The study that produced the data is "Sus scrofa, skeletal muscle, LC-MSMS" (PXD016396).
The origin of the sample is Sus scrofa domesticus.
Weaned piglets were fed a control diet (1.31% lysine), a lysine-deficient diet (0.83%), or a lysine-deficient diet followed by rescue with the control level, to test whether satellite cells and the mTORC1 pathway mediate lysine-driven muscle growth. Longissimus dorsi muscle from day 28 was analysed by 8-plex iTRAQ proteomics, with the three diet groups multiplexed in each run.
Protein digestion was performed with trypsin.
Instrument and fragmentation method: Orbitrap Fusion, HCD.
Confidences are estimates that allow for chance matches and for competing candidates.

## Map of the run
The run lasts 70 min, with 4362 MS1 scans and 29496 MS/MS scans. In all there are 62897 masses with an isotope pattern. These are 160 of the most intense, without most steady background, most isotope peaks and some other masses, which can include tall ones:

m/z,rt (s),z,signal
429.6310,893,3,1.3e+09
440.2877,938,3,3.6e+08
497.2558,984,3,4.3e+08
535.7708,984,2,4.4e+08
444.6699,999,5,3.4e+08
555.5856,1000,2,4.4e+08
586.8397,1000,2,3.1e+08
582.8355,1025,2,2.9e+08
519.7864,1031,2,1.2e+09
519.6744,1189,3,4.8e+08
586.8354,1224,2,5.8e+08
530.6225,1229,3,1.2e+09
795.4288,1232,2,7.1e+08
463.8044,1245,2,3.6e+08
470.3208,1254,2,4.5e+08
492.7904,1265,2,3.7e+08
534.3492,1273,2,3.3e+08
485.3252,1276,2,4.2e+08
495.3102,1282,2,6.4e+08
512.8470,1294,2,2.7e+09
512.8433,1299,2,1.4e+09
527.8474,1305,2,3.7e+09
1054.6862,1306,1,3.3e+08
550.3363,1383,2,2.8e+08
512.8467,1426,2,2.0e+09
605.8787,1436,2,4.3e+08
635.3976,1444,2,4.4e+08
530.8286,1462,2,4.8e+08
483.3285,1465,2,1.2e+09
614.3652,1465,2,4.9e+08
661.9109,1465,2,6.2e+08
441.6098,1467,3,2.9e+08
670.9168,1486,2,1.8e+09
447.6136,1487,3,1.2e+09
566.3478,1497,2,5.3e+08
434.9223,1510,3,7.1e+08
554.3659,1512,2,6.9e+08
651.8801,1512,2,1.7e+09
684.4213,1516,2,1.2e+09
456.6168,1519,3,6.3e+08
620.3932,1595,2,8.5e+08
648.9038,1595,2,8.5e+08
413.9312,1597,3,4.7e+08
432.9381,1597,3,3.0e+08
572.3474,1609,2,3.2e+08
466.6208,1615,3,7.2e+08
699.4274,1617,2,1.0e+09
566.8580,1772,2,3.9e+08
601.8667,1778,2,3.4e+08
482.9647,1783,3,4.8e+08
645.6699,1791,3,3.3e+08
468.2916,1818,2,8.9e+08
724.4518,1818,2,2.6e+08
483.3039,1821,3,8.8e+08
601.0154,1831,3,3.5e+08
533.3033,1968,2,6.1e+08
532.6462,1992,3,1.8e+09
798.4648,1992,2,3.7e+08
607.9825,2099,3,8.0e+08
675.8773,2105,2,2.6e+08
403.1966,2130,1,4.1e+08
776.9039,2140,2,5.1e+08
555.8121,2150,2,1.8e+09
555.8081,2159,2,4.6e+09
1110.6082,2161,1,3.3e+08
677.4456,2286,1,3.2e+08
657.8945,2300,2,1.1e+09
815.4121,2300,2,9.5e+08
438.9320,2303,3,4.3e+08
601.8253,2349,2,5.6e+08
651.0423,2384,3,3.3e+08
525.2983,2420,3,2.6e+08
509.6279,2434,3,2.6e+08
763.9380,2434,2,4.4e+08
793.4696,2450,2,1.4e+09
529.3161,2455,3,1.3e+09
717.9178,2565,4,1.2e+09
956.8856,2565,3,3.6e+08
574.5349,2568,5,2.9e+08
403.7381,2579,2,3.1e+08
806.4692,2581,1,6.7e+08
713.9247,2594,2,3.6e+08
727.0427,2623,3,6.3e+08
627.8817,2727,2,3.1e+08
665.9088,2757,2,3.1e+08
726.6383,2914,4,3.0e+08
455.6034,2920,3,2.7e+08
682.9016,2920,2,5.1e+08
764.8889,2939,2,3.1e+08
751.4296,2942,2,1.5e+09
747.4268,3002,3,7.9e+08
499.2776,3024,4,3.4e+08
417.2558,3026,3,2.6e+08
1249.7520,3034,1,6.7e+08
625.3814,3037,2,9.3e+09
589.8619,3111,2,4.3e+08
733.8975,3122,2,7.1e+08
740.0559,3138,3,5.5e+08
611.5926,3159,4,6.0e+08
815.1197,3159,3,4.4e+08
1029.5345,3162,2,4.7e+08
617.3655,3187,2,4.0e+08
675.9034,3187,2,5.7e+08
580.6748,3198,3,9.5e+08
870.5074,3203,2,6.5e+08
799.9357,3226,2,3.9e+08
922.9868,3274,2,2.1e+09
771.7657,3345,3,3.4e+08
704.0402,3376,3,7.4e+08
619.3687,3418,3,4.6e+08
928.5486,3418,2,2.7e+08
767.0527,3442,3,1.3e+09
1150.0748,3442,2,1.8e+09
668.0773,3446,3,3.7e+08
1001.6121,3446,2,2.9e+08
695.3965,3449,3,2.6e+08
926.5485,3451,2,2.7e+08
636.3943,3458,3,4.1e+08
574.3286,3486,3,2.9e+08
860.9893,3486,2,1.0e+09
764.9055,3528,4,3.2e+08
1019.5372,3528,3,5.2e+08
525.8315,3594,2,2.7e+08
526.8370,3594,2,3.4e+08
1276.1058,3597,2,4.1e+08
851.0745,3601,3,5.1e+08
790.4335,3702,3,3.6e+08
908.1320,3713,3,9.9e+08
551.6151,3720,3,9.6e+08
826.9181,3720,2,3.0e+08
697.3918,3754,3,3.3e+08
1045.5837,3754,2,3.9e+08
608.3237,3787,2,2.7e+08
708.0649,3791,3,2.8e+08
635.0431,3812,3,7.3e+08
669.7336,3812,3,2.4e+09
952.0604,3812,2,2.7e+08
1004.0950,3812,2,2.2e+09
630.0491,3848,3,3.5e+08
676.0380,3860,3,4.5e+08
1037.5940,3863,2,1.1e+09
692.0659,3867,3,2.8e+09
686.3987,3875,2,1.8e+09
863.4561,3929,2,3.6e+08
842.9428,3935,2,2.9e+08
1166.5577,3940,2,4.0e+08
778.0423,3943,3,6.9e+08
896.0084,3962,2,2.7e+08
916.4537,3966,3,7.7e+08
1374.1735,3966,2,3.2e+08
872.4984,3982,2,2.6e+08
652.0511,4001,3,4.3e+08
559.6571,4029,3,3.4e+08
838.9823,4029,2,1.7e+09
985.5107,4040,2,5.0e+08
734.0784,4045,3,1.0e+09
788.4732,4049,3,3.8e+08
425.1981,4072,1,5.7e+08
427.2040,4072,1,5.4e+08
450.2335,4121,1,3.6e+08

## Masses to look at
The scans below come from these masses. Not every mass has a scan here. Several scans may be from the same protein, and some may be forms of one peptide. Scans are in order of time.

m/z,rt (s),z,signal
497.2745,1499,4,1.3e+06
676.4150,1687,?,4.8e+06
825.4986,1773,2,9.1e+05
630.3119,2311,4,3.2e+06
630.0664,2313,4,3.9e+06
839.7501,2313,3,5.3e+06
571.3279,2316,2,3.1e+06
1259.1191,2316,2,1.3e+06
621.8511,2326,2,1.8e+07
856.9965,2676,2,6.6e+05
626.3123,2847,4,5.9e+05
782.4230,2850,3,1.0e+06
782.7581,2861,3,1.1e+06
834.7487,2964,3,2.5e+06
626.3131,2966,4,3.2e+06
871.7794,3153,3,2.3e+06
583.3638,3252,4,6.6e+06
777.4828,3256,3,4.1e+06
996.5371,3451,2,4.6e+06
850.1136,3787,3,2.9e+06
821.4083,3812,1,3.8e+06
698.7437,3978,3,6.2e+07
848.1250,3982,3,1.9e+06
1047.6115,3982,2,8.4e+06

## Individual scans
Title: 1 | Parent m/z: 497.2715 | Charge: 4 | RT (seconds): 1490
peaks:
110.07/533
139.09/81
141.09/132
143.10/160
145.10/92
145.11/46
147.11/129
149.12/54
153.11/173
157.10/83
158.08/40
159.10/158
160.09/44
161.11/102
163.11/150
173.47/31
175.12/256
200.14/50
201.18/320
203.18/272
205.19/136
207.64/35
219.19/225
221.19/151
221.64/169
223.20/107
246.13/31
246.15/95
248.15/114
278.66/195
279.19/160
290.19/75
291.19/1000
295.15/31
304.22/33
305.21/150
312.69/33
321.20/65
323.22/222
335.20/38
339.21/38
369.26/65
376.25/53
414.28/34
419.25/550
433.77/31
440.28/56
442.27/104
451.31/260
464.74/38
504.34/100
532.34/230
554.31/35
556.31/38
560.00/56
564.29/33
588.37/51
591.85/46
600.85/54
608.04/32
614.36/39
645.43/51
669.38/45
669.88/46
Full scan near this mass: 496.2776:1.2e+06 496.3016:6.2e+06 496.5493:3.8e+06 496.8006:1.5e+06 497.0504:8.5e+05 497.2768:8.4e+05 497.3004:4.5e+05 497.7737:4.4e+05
Sequences that fit:
- (itraq8)-HNIVC(cam)LQNDHK(itraq8), 0.35
Protein: 26S proteasome non-ATPase regulatory subunit 9 (PSMD9, A0A8D0VEC5), if the peptide is right
Fragment assignments: y1 451.31 | y2 588.37 | b1 442.27 | b1^2 221.64 | b2 556.31 | b2^2 278.66 | b3^2 335.20 | b5^2 464.74 | a1 414.28 | imm H 110.07 | whole tag 305.21

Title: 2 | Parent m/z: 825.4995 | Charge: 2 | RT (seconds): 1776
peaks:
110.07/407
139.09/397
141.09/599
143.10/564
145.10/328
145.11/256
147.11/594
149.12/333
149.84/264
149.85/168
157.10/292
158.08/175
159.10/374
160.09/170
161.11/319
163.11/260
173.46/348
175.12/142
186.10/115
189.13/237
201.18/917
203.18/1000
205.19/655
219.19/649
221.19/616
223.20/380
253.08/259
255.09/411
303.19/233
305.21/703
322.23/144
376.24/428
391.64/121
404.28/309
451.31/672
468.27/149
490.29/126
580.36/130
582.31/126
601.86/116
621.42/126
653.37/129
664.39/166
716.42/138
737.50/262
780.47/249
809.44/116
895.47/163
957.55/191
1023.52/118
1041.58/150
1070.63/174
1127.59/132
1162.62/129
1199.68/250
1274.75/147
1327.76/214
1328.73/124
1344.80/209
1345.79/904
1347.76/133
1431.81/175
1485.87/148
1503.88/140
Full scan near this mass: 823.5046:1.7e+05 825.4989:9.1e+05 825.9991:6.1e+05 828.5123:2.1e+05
Sequences that fit: unassigned

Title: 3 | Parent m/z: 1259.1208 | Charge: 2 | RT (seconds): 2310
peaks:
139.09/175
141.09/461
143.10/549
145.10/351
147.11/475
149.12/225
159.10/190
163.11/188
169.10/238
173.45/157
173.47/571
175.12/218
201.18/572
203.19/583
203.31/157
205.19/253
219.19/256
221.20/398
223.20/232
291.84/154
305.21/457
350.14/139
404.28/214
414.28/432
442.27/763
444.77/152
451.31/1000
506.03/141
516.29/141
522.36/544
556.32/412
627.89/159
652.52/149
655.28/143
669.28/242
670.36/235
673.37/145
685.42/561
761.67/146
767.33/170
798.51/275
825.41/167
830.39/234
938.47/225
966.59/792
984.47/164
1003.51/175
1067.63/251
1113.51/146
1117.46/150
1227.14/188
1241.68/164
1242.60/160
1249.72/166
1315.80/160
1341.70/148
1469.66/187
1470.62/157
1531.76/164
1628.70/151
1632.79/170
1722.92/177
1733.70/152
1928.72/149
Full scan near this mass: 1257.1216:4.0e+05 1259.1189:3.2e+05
Sequences that fit:
- (itraq8)-HNNC(cam)M(ox)AEC(cam)LTPAIYAK(itraq8), 0.99
Protein: Creatine kinase S-type, mitochondrial (CKMT2, A0A8D0TDG9)
Fragment assignments: y1 451.31 | y2 522.36 | y3 685.42 | y4 798.51 | y6 966.59 | y7 1067.63 | b1 442.27 | b2 556.32 | b3 670.36 | b4 830.39 | b8^2 669.28 | b7-CH4SO 1113.51 | b10-H2O^2 767.33 | a1 414.28 | precursor-CH4SO^2 1227.14

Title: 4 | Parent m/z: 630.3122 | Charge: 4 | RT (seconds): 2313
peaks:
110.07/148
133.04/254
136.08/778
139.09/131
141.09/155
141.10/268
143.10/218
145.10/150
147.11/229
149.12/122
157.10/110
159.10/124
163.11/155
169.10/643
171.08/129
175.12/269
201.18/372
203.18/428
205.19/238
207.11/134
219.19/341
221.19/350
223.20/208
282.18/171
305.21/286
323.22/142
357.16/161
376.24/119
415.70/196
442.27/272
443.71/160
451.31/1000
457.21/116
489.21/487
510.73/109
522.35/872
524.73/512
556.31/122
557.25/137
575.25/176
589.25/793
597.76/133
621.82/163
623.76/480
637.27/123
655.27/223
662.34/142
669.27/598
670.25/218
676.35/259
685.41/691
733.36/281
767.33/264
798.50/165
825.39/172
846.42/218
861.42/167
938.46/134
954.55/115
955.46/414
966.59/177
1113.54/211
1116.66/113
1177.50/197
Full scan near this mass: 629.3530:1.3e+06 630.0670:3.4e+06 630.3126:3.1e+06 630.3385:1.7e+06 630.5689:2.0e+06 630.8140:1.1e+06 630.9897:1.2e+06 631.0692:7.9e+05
Sequences that fit:
- (itraq8)-HNNC(cam)M(ox)AEC(cam)LTPAIYAK(itraq8) selected as M+1, 0.99
Protein: Creatine kinase S-type, mitochondrial (CKMT2, A0A8D0TDG9)
Fragment assignments: y1 451.31 | y2 522.35 | y3 685.41 | y4 798.50 | y6 966.59 | b1 442.27 | b2 556.31 | b4^2 415.70 | b5^2 489.21 | b6^2 524.73 | b7 1177.50 | b7^2 589.25 | b8^2 669.27 | b10-H2O^2 767.33 | internal PA-CO 141.10 | internal PA 169.10 | internal PAI 282.18 | imm H 110.07 | imm C(cam) 133.04 | imm Y 136.08

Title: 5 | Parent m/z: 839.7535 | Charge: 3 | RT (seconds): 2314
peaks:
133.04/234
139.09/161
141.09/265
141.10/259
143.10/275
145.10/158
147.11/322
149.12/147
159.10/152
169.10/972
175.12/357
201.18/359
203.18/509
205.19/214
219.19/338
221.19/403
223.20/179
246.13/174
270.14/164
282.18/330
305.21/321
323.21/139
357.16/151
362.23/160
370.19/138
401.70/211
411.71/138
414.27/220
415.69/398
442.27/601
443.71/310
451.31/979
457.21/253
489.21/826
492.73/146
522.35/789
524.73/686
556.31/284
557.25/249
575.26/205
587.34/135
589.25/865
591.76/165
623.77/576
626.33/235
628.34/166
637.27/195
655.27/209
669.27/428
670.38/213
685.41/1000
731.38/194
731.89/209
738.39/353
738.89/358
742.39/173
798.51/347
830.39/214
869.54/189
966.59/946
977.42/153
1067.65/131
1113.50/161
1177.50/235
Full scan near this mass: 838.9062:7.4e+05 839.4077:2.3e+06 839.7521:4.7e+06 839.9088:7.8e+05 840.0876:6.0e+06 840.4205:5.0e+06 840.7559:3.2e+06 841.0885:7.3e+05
Same neutral mass as scan 3, in a different charge state and at about the same time. Shared peaks include scan 3's b4, b8^2, y1, y2, y3, y4, y6 and y7.
Sequences that fit:
- (itraq8)-HNNC(cam)M(ox)AEC(cam)LTPAIYAK(itraq8), 0.99
Protein: Creatine kinase S-type, mitochondrial (CKMT2, A0A8D0TDG9)
Fragment assignments: y1 451.31 | y2 522.35 | y3 685.41 | y4 798.51 | y5 869.54 | y6 966.59 | y7 1067.65 | b1 442.27 | b2 556.31 | b4 830.39 | b4^2 415.69 | b5 977.42 | b5^2 489.21 | b6^2 524.73 | b7 1177.50 | b7^2 589.25 | b8^2 669.27 | b2-NH3^2 270.14 | b7-CH4SO 1113.50 | a1 414.27 | internal PA-CO 141.10 | internal PA 169.10 | internal PAI 282.18 | imm C(cam) 133.04

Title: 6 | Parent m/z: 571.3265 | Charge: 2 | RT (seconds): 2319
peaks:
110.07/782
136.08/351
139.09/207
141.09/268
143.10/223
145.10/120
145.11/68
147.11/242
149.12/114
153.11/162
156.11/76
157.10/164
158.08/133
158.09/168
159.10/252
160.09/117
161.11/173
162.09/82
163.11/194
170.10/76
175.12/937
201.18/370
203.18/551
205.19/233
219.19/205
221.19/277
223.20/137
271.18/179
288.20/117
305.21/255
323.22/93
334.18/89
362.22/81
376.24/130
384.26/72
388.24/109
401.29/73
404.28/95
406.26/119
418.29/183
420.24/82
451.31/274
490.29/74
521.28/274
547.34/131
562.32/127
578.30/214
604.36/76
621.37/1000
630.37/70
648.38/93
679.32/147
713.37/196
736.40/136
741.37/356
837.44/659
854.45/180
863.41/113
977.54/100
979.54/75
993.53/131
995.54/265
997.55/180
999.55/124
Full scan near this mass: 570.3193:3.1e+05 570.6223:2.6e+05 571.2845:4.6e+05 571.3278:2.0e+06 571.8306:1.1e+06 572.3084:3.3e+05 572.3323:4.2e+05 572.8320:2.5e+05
Sequences that fit:
- (itraq8)-TDGYLLR, 0.99
Protein: Small ribosomal subunit protein eS1 (RPS3A, A0A8D0HTJ0)
Fragment assignments: y1 175.12 | y2 288.20 | y3 401.29 | y5 621.37 | y6 736.40 | b1 406.26 | b2 521.28 | b3 578.30 | b4 741.37 | b5 854.45 | y1-NH3 158.09 | y2-NH3 271.18 | y3-NH3 384.26 | a4 713.37 | precursor-H2O^2 562.32 | internal GYL 334.18 | imm Y 136.08

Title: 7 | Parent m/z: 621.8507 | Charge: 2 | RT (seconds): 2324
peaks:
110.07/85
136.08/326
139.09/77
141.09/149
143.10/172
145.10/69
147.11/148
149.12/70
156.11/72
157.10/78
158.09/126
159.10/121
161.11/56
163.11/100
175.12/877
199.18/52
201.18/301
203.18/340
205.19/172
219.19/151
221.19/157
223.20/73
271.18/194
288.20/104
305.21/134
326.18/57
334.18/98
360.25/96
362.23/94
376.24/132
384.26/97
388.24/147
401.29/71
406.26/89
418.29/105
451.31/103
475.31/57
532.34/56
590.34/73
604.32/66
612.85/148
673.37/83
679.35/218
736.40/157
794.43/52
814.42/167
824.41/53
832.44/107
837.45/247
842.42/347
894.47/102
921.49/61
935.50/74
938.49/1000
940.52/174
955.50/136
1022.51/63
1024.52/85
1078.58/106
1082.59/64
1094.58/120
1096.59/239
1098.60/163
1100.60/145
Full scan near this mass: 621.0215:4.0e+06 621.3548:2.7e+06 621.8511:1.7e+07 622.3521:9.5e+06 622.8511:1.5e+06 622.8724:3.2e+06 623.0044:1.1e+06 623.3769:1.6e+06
Compared with scan 6, the neutral mass is about 101.05 Da heavier. Shared peaks include scan 6's b1, y1, y2, y3 and y6. Shifted by that mass: that scan's b3 to 679.35 (b4 here), b4 to 842.42 (b5 here), b5 to 955.50 (b6 here).
Sequences that fit:
- (itraq8)-TTDGYLLR, 0.99
Protein: Small ribosomal subunit protein eS1 (RPS3A, A0A8D0HTJ0)
Fragment assignments: y1 175.12 | y2 288.20 | y3 401.29 | y6 736.40 | y7 837.45 | b1 406.26 | b4 679.35 | b5 842.42 | b6 955.50 | y1-NH3 158.09 | y2-NH3 271.18 | y3-NH3 384.26 | b3-H2O 604.32 | b5-H2O 824.41 | a5 814.42 | precursor-H2O^2 612.85 | internal GYL 334.18 | imm Y 136.08

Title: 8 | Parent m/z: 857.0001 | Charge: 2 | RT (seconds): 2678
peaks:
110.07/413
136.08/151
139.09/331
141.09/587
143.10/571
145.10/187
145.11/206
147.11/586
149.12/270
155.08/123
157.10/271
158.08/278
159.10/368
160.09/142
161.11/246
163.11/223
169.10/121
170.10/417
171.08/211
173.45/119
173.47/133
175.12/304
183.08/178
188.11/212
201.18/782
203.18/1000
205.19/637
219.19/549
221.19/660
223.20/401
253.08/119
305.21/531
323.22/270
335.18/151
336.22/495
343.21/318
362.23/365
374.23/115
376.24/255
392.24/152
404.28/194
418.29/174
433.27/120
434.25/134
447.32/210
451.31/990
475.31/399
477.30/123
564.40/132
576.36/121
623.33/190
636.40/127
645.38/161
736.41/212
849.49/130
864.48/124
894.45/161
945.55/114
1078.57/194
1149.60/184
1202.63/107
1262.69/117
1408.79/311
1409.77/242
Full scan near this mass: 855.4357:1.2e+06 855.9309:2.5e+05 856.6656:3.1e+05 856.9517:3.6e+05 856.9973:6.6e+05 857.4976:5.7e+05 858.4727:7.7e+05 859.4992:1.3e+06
Sequences that fit:
- (itraq8)-SSGSLLNN(deam)AIK(itraq8), 0.60
- (itraq8)-SSGSLLN(deam)NAIK(itraq8), 0.30
Protein: Alpha-2-macroglobulin (A2M, A0A8D1JCS4)
Fragment assignments (first sequence): y1 451.31 | y2 564.40 | b1 392.24 | b4 623.33 | b5 736.41 | b6 849.49 | b8 1078.57 | b9 1149.60 | b10 1262.69

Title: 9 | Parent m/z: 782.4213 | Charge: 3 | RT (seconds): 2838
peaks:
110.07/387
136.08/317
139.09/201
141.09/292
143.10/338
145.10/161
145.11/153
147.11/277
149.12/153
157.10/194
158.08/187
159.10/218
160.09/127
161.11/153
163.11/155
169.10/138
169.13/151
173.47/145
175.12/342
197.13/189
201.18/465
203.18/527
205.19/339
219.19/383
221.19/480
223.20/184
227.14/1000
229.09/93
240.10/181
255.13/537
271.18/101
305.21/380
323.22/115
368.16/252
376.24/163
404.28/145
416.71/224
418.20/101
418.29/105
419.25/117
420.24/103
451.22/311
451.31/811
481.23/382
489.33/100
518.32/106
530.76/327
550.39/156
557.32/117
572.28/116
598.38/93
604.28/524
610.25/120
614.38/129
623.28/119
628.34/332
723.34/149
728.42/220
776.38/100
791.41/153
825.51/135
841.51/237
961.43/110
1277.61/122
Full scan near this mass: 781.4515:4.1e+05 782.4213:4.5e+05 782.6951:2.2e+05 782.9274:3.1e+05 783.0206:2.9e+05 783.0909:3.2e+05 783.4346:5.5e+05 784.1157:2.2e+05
Sequences that fit:
- (itraq8)-SSSHEEVM(ox)FLTVQVK(itraq8), 0.90
Protein: Alpha-2-macroglobulin (A2M, A0A8D1JCS4)
Fragment assignments: y1 451.31 | y2 550.39 | b5^2 416.71 | b6^2 481.23 | b7^2 530.76 | b8^2 604.28 | imm H 110.07

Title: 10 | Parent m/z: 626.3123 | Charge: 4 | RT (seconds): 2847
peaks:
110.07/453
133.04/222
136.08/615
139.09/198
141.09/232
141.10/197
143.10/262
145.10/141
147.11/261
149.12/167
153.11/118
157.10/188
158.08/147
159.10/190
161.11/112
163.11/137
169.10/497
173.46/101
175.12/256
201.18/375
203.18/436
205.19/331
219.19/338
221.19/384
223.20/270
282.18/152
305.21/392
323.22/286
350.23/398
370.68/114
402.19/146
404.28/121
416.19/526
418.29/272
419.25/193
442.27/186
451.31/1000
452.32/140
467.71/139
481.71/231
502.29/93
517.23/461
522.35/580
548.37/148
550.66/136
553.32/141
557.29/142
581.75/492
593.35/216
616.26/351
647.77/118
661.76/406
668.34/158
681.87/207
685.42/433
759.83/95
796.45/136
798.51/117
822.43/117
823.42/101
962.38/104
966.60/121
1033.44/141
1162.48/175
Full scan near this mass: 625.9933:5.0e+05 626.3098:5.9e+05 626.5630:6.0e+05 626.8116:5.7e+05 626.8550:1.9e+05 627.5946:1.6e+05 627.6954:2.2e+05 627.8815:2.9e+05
Relative to scan 3, the neutral mass is about 15.01 Da lighter. Shared peaks include scan 3's b1, y1, y2, y3, y4 and y6. Shifted by that mass, divided by the ion's charge: that scan's b8^2 to 661.76.
Sequences that fit:
- (itraq8)-HN(deam)NC(cam)MAEC(cam)LTPAIYAK(itraq8), 0.90
- (itraq8)-HNN(deam)C(cam)MAEC(cam)LTPAIYAK(itraq8), 0.10
Protein: Creatine kinase S-type, mitochondrial (CKMT2, A0A8D0TDG9)
Fragment assignments (first sequence): y1 451.31 | y2 522.35 | y3 685.42 | y4 798.51 | y6 966.60 | b1 442.27 | b2 557.29 | b4^2 416.19 | b5^2 481.71 | b6 1033.44 | b6^2 517.23 | b7 1162.48 | b7^2 581.75 | b8^2 661.76 | b10-H2O^2 759.83 | internal PAI 282.18 | imm H 110.07 | imm C(cam) 133.04 | imm Y 136.08

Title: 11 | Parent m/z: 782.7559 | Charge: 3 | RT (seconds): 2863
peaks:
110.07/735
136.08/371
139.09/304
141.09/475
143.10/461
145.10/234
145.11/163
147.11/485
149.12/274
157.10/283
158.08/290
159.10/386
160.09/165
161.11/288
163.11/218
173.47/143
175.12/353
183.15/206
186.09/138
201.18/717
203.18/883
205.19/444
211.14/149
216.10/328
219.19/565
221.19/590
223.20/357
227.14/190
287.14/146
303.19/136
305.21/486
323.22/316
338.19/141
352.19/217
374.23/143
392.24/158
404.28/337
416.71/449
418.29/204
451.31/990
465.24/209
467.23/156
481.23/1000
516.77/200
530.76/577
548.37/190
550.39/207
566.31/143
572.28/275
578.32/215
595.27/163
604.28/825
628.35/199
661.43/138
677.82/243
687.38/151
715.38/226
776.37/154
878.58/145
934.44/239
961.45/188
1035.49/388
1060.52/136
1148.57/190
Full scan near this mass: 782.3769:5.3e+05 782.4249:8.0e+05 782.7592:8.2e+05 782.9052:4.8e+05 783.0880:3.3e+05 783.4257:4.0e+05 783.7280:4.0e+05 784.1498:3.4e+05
Sequences that fit:
- (itraq8)-SSSHEEVM(ox)FLTVQVK(itraq8) selected as M+1, 0.98
Protein: Alpha-2-macroglobulin (A2M, A0A8D1JCS4)
Fragment assignments: y1 451.31 | b1 392.24 | b3 566.31 | b4^2 352.19 | b5^2 416.71 | b6 961.45 | b6^2 481.23 | b7 1060.52 | b7^2 530.76 | b8^2 604.28 | b9^2 677.82 | b8-H2O^2 595.27 | imm H 110.07

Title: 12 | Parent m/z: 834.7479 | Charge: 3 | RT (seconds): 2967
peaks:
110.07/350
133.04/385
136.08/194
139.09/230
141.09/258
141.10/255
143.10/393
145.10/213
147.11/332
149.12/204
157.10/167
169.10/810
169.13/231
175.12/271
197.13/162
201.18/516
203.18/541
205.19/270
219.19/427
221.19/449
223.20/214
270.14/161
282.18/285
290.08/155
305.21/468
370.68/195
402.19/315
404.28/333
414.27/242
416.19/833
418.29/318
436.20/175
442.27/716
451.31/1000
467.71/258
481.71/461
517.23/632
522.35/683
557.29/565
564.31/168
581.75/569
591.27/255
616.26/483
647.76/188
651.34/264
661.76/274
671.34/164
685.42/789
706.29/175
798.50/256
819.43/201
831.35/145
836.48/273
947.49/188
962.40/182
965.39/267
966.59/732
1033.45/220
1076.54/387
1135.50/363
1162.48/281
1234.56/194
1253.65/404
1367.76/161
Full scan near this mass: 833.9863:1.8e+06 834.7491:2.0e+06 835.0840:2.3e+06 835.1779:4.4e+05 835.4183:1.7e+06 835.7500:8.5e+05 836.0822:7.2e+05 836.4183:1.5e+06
The same neutral mass as scan 10, in a different charge state, but 2 min later. Shared peaks include that scan's b7, b7^2, b8^2, y1, y2, y3, y4 and y6.
Sequences that fit:
- (itraq8)-HN(deam)NC(cam)MAEC(cam)LTPAIYAK(itraq8), 0.90
- (itraq8)-HNN(deam)C(cam)MAEC(cam)LTPAIYAK(itraq8), 0.05
Protein: Creatine kinase S-type, mitochondrial (CKMT2, A0A8D0TDG9)
Fragment assignments (first sequence): y1 451.31 | y2 522.35 | y3 685.42 | y4 798.50 | y6 966.59 | b1 442.27 | b2 557.29 | b3 671.34 | b4^2 416.19 | b5 962.40 | b5^2 481.71 | b6 1033.45 | b6^2 517.23 | b7 1162.48 | b7^2 581.75 | b8^2 661.76 | b2-H2O^2 270.14 | a1 414.27 | internal PA-CO 141.10 | internal PA 169.10 | internal PAI 282.18 | internal EC(cam) 290.08 | imm H 110.07 | imm C(cam) 133.04 | imm Y 136.08

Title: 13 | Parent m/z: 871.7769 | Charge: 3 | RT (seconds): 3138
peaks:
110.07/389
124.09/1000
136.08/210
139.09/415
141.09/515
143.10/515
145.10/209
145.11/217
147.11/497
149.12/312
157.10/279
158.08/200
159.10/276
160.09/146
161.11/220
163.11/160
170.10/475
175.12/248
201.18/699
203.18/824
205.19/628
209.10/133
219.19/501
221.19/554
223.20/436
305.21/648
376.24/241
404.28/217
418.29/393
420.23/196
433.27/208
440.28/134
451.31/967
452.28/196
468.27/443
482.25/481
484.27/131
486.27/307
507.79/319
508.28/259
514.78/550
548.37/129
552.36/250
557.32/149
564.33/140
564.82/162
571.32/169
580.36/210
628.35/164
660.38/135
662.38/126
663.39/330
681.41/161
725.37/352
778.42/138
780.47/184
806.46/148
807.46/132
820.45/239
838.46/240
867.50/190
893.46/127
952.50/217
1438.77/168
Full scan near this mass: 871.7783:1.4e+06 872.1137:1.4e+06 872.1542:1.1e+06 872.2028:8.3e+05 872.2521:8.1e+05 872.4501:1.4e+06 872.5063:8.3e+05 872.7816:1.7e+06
Sequences that fit:
- (itraq8)-FSGELNSQGC(cam)FSQSVETK(itraq8), 0.99
Protein: Alpha-2-macroglobulin (A2M, A0A8D1JCS4)
Fragment assignments: y1 451.31 | y2 552.36 | y3 681.41 | y4 780.47 | y5 867.50 | b1 452.28 | b4 725.37 | b5 838.46 | b6 952.50 | y3-H2O 663.39 | b5-H2O 820.45

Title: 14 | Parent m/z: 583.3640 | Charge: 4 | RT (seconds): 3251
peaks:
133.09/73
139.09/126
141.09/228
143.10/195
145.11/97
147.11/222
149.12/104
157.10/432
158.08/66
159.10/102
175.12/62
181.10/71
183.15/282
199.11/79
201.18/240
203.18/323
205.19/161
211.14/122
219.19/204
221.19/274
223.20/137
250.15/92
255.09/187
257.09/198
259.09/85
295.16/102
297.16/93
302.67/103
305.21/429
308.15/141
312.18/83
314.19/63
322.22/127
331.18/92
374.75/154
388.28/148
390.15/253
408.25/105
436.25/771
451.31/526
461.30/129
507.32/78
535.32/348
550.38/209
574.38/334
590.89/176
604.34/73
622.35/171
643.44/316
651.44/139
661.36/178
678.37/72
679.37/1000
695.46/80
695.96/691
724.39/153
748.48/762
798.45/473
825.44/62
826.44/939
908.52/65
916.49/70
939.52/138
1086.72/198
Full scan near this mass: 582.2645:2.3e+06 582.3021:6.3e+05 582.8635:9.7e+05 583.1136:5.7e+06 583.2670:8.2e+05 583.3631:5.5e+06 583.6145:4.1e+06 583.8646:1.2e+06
Sequences that fit:
- (itraq8)-MVSGFIPLK(itraq8)PTVK(itraq8) selected as M+1, 0.99
Protein: Alpha-2-macroglobulin (A2M, A0A8D1JCS4)
Fragment assignments: y1 451.31 | y2 550.38 | y4 748.48 | y4^2 374.75 | y5^2 590.89 | y7^2 695.96 | b1 436.25 | b2 535.32 | b3 622.35 | b4 679.37 | b5 826.44 | b6 939.52 | b3-H2O 604.34 | b4-H2O 661.36 | a1 408.25 | a2 507.32 | a5 798.45 | internal PT-H2O 181.10 | internal IP-CO 183.15 | internal PT 199.11 | internal IP 211.14 | internal PLK(itraq8) 643.44

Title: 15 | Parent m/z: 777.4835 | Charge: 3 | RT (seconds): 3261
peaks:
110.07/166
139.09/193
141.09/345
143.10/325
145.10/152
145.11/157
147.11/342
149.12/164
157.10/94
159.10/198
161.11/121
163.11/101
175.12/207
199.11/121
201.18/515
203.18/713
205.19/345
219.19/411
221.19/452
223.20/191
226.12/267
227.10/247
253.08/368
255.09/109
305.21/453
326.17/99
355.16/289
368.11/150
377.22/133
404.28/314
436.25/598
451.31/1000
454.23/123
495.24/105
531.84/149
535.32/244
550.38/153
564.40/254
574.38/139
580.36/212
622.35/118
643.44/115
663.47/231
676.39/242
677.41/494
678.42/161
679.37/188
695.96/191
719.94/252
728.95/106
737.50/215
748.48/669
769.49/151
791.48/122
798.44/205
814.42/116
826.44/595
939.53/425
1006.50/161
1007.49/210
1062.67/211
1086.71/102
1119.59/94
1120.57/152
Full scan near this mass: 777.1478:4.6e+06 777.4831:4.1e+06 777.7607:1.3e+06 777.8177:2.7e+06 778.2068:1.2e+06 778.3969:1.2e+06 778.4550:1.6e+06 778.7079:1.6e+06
Sequences that fit:
- (itraq8)-MVSGFIPLK(itraq8)PTVK(itraq8) selected as M+1, 0.99
Protein: Alpha-2-macroglobulin (A2M, A0A8D1JCS4)
Fragment assignments: y1 451.31 | y2 550.38 | y4 748.48 | y7^2 695.96 | b1 436.25 | b2 535.32 | b3 622.35 | b4 679.37 | b5 826.44 | b6 939.53 | b9^2 791.48 | a5 798.44 | whole tag 305.21

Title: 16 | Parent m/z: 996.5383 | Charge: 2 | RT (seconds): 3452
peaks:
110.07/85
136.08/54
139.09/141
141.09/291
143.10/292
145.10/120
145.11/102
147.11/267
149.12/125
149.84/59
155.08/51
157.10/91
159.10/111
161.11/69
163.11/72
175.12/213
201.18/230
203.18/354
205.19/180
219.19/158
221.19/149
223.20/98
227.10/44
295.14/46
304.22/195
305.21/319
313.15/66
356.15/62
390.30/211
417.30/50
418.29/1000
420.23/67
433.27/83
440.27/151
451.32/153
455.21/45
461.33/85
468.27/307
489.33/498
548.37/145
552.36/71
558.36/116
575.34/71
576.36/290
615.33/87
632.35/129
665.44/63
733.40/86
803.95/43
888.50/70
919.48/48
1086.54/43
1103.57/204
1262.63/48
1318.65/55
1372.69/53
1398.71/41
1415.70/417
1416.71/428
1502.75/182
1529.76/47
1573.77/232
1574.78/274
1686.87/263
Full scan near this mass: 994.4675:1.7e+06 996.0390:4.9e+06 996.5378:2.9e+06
Sequences that fit:
- (itraq8)-LASPGGTPSWTGPGFVR selected as M+1, 0.99
Protein: Laminin subunit beta-2 (LAMB2, A0A8D0Q8X1)
Fragment assignments: y1 175.12 | y5 575.34 | y6 632.35 | y7 733.40 | y8 919.48 | y10 1103.57 | y13 1318.65 | y14 1415.70 | y15 1502.75 | y16 1573.77 | b1 418.29 | b2 489.33 | b3 576.36 | b7 888.50 | y6-NH3 615.33 | y10-NH3 1086.54 | b3-H2O 558.36 | b12-H2O 1398.71 | a1 390.30 | a2 461.33 | a3 548.37 | internal PG 155.08 | internal ASPG 313.15 | y14 13C 1416.71 | y16 13C 1574.78

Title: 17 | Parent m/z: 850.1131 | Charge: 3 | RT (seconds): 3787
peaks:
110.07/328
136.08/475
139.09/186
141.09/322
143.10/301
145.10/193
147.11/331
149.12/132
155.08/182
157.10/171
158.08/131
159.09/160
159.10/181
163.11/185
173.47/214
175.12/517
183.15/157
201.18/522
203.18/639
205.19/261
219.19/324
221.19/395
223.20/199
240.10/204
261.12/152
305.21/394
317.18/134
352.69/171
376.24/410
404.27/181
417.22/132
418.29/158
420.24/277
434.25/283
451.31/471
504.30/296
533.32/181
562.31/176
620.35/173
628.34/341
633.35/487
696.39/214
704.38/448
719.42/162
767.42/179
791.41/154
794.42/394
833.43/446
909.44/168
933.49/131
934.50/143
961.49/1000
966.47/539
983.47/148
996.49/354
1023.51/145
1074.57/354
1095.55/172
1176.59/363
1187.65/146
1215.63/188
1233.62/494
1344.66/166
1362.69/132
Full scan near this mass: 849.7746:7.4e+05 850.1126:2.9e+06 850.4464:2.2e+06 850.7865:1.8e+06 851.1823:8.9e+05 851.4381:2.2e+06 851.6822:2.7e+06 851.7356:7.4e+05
Sequences that fit:
- (itraq8)-AQEAEQLLQGPLGDQYQTVR, 0.99
Protein: Laminin subunit beta-2 (LAMB2, A0A8D0Q8X1)
Fragment assignments: y1 175.12 | y6 794.42 | y7 909.44 | y8 966.47 | y10 1176.59 | y11 1233.62 | b1 376.24 | b2 504.30 | b3 633.35 | b4 704.38 | b5 833.43 | b6 961.49 | b7 1074.57 | b8 1187.65 | y12-NH3 1344.66 | a6 933.49 | imm Y 136.08

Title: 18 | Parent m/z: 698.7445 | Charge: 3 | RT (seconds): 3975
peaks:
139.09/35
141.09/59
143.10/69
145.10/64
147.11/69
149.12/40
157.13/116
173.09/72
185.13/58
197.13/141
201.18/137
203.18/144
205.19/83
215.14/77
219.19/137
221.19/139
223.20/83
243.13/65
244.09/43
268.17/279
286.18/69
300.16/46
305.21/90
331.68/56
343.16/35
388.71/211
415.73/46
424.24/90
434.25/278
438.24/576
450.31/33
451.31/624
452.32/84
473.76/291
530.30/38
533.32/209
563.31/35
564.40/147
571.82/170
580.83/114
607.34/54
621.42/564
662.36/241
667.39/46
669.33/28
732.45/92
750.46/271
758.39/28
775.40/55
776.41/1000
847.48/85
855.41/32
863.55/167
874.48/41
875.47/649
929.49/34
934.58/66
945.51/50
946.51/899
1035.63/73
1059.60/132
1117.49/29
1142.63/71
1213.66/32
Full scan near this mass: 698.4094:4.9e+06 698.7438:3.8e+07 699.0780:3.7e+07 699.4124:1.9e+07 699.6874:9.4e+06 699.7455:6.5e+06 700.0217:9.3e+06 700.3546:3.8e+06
Sequences that fit:
- (itraq8)-EVENVAITALEGLK(itraq8), 0.99
Protein: Creatine kinase S-type, mitochondrial (CKMT2, A0A8D0TDG9)
Fragment assignments: y1 451.31 | y2 564.40 | y3 621.42 | y4 750.46 | y5 863.55 | y6 934.58 | y7 1035.63 | b1 434.25 | b2 533.32 | b3 662.36 | b4 776.41 | b5 875.47 | b6 946.51 | b7 1059.60 | y4-H2O 732.45 | b4-H2O 758.39 | b6-NH3 929.49 | b8-H2O 1142.63 | b9-H2O 1213.66 | a5 847.48 | internal AI-CO 157.13 | internal TA 173.09 | internal AI 185.13 | internal IT-H2O 197.13 | internal IT 215.14 | internal LE 243.13 | internal EN 244.09 | internal AIT-H2O 268.17 | internal AIT 286.18 | internal LEG 300.16 | internal VEN 343.16

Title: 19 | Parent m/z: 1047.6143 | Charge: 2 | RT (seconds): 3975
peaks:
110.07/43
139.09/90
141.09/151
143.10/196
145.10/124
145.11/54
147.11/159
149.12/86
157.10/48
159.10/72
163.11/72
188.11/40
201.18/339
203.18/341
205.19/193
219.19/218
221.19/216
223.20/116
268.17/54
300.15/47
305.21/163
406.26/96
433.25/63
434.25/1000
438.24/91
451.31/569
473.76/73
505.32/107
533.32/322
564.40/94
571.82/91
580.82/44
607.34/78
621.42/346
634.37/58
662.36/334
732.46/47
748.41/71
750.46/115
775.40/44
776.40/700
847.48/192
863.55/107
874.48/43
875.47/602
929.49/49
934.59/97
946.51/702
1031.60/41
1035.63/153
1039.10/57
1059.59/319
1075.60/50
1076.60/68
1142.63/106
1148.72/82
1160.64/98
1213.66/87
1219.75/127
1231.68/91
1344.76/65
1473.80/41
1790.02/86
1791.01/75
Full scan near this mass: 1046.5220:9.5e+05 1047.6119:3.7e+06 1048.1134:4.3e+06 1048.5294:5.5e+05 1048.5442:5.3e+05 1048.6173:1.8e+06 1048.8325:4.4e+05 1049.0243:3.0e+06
The same neutral mass as scan 18, in a different charge state and at about the same time. Shared peaks include that scan's b7, y1, y2, y3, y4, y5, y6 and y7.
Sequences that fit:
- (itraq8)-EVENVAITALEGLK(itraq8), 0.99
Protein: Creatine kinase S-type, mitochondrial (CKMT2, A0A8D0TDG9)
Fragment assignments: y1 451.31 | y2 564.40 | y3 621.42 | y4 750.46 | y5 863.55 | y6 934.59 | y7 1035.63 | y8 1148.72 | y9 1219.75 | b1 434.25 | b2 533.32 | b3 662.36 | b4 776.40 | b5 875.47 | b6 946.51 | b7 1059.59 | b8 1160.64 | b9 1231.68 | b10 1344.76 | b11 1473.80 | y4-H2O 732.46 | b6-NH3 929.49 | b8-H2O 1142.63 | b9-H2O 1213.66 | a1 406.26 | a2 505.32 | a3 634.37 | a4 748.41 | a5 847.48 | a7 1031.60 | precursor-NH3^2 1039.10 | internal LEG 300.15

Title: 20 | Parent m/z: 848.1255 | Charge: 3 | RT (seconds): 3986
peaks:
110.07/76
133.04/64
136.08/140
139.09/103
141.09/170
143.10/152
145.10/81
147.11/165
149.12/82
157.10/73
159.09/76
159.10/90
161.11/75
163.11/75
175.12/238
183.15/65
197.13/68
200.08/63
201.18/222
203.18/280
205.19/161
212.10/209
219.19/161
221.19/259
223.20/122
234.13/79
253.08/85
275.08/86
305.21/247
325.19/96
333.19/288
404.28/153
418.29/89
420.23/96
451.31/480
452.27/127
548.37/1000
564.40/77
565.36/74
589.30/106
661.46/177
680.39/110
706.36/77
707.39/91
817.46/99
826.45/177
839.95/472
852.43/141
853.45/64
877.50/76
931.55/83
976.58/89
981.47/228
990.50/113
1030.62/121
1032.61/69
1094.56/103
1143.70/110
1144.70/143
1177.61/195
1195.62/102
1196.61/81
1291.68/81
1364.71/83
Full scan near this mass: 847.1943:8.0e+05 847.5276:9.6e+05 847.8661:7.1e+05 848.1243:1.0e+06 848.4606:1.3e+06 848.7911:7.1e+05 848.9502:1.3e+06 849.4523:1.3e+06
Sequences that fit:
- (itraq8)-FLDGDELTLADC(cam)NLLPK(itraq8), 0.99
Protein: Chloride intracellular channel protein (CLIC6, A0A8D1DXP9)
Fragment assignments: y1 451.31 | y2 548.37 | y3 661.46 | b2 565.36 | b3 680.39 | b5 852.43 | b6 981.47 | b7 1094.56 | b8 1195.62 | b8-H2O 1177.61 | imm C(cam) 133.04

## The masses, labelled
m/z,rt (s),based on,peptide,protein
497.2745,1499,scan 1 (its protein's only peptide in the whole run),(itraq8)-HNIVC(cam)LQNDHK(itraq8) (only a guess),"PSMD9, if the peptide is right (rests on one peptide)"
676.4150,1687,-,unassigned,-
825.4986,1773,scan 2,unassigned,-
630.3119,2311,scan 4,(itraq8)-HNNC(cam)M(ox)AEC(cam)LTPAIYAK(itraq8) selected as M+1,CKMT2
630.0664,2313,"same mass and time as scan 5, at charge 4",(itraq8)-HNNC(cam)M(ox)AEC(cam)LTPAIYAK(itraq8),CKMT2
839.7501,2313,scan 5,(itraq8)-HNNC(cam)M(ox)AEC(cam)LTPAIYAK(itraq8),CKMT2
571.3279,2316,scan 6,(itraq8)-TDGYLLR,RPS3A
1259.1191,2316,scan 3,(itraq8)-HNNC(cam)M(ox)AEC(cam)LTPAIYAK(itraq8),CKMT2
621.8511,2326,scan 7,(itraq8)-TTDGYLLR,RPS3A
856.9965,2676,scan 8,(itraq8)-SSGSLLNN(deam)AIK(itraq8) (site uncertain),A2M
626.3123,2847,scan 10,(itraq8)-HN(deam)NC(cam)MAEC(cam)LTPAIYAK(itraq8) (site uncertain),CKMT2
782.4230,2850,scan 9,(itraq8)-SSSHEEVM(ox)FLTVQVK(itraq8),A2M
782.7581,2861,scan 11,(itraq8)-SSSHEEVM(ox)FLTVQVK(itraq8) selected as M+1,A2M
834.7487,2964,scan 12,(itraq8)-HN(deam)NC(cam)MAEC(cam)LTPAIYAK(itraq8) (site uncertain),CKMT2
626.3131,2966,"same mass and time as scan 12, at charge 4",(itraq8)-HN(deam)NC(cam)MAEC(cam)LTPAIYAK(itraq8) (site uncertain),CKMT2
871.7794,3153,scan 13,(itraq8)-FSGELNSQGC(cam)FSQSVETK(itraq8),A2M
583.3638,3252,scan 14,(itraq8)-MVSGFIPLK(itraq8)PTVK(itraq8) selected as M+1,A2M
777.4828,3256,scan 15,(itraq8)-MVSGFIPLK(itraq8)PTVK(itraq8) selected as M+1,A2M
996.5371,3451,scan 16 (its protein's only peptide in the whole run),(itraq8)-LASPGGTPSWTGPGFVR selected as M+1,LAMB2 (rests on one peptide)
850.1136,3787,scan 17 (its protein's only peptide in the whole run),(itraq8)-AQEAEQLLQGPLGDQYQTVR,LAMB2 (rests on one peptide)
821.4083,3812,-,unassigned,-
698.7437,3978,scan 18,(itraq8)-EVENVAITALEGLK(itraq8),CKMT2
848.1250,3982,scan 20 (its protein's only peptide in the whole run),(itraq8)-FLDGDELTLADC(cam)NLLPK(itraq8),CLIC6 (rests on one peptide)
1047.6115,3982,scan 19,(itraq8)-EVENVAITALEGLK(itraq8),CKMT2

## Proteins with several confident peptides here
- Scans 3, 4, 5, 10, 12, 18 and 19: 2 peptides of Creatine kinase S-type, mitochondrial (CKMT2, A0A8D0TDG9). These scans cover residues 136-151 and 263-276 of its 493 residues.
- Scans 6 and 7: 2 peptides of Small ribosomal subunit protein eS1 (RPS3A, A0A8D0HTJ0). These scans cover residues 129-136 of its 264 residues.
- Scans 8, 9, 11, 13, 14 and 15: 4 peptides of Alpha-2-macroglobulin (A2M, A0A8D1JCS4). These scans cover residues 94-108, 338-355, 1135-1145 and 1437-1449 of its 1526 residues.
- Scans 16 and 17: 2 peptides of Laminin subunit beta-2 (LAMB2, A0A8D0Q8X1). These scans cover residues 668-684 and 1783-1802 of its 1886 residues.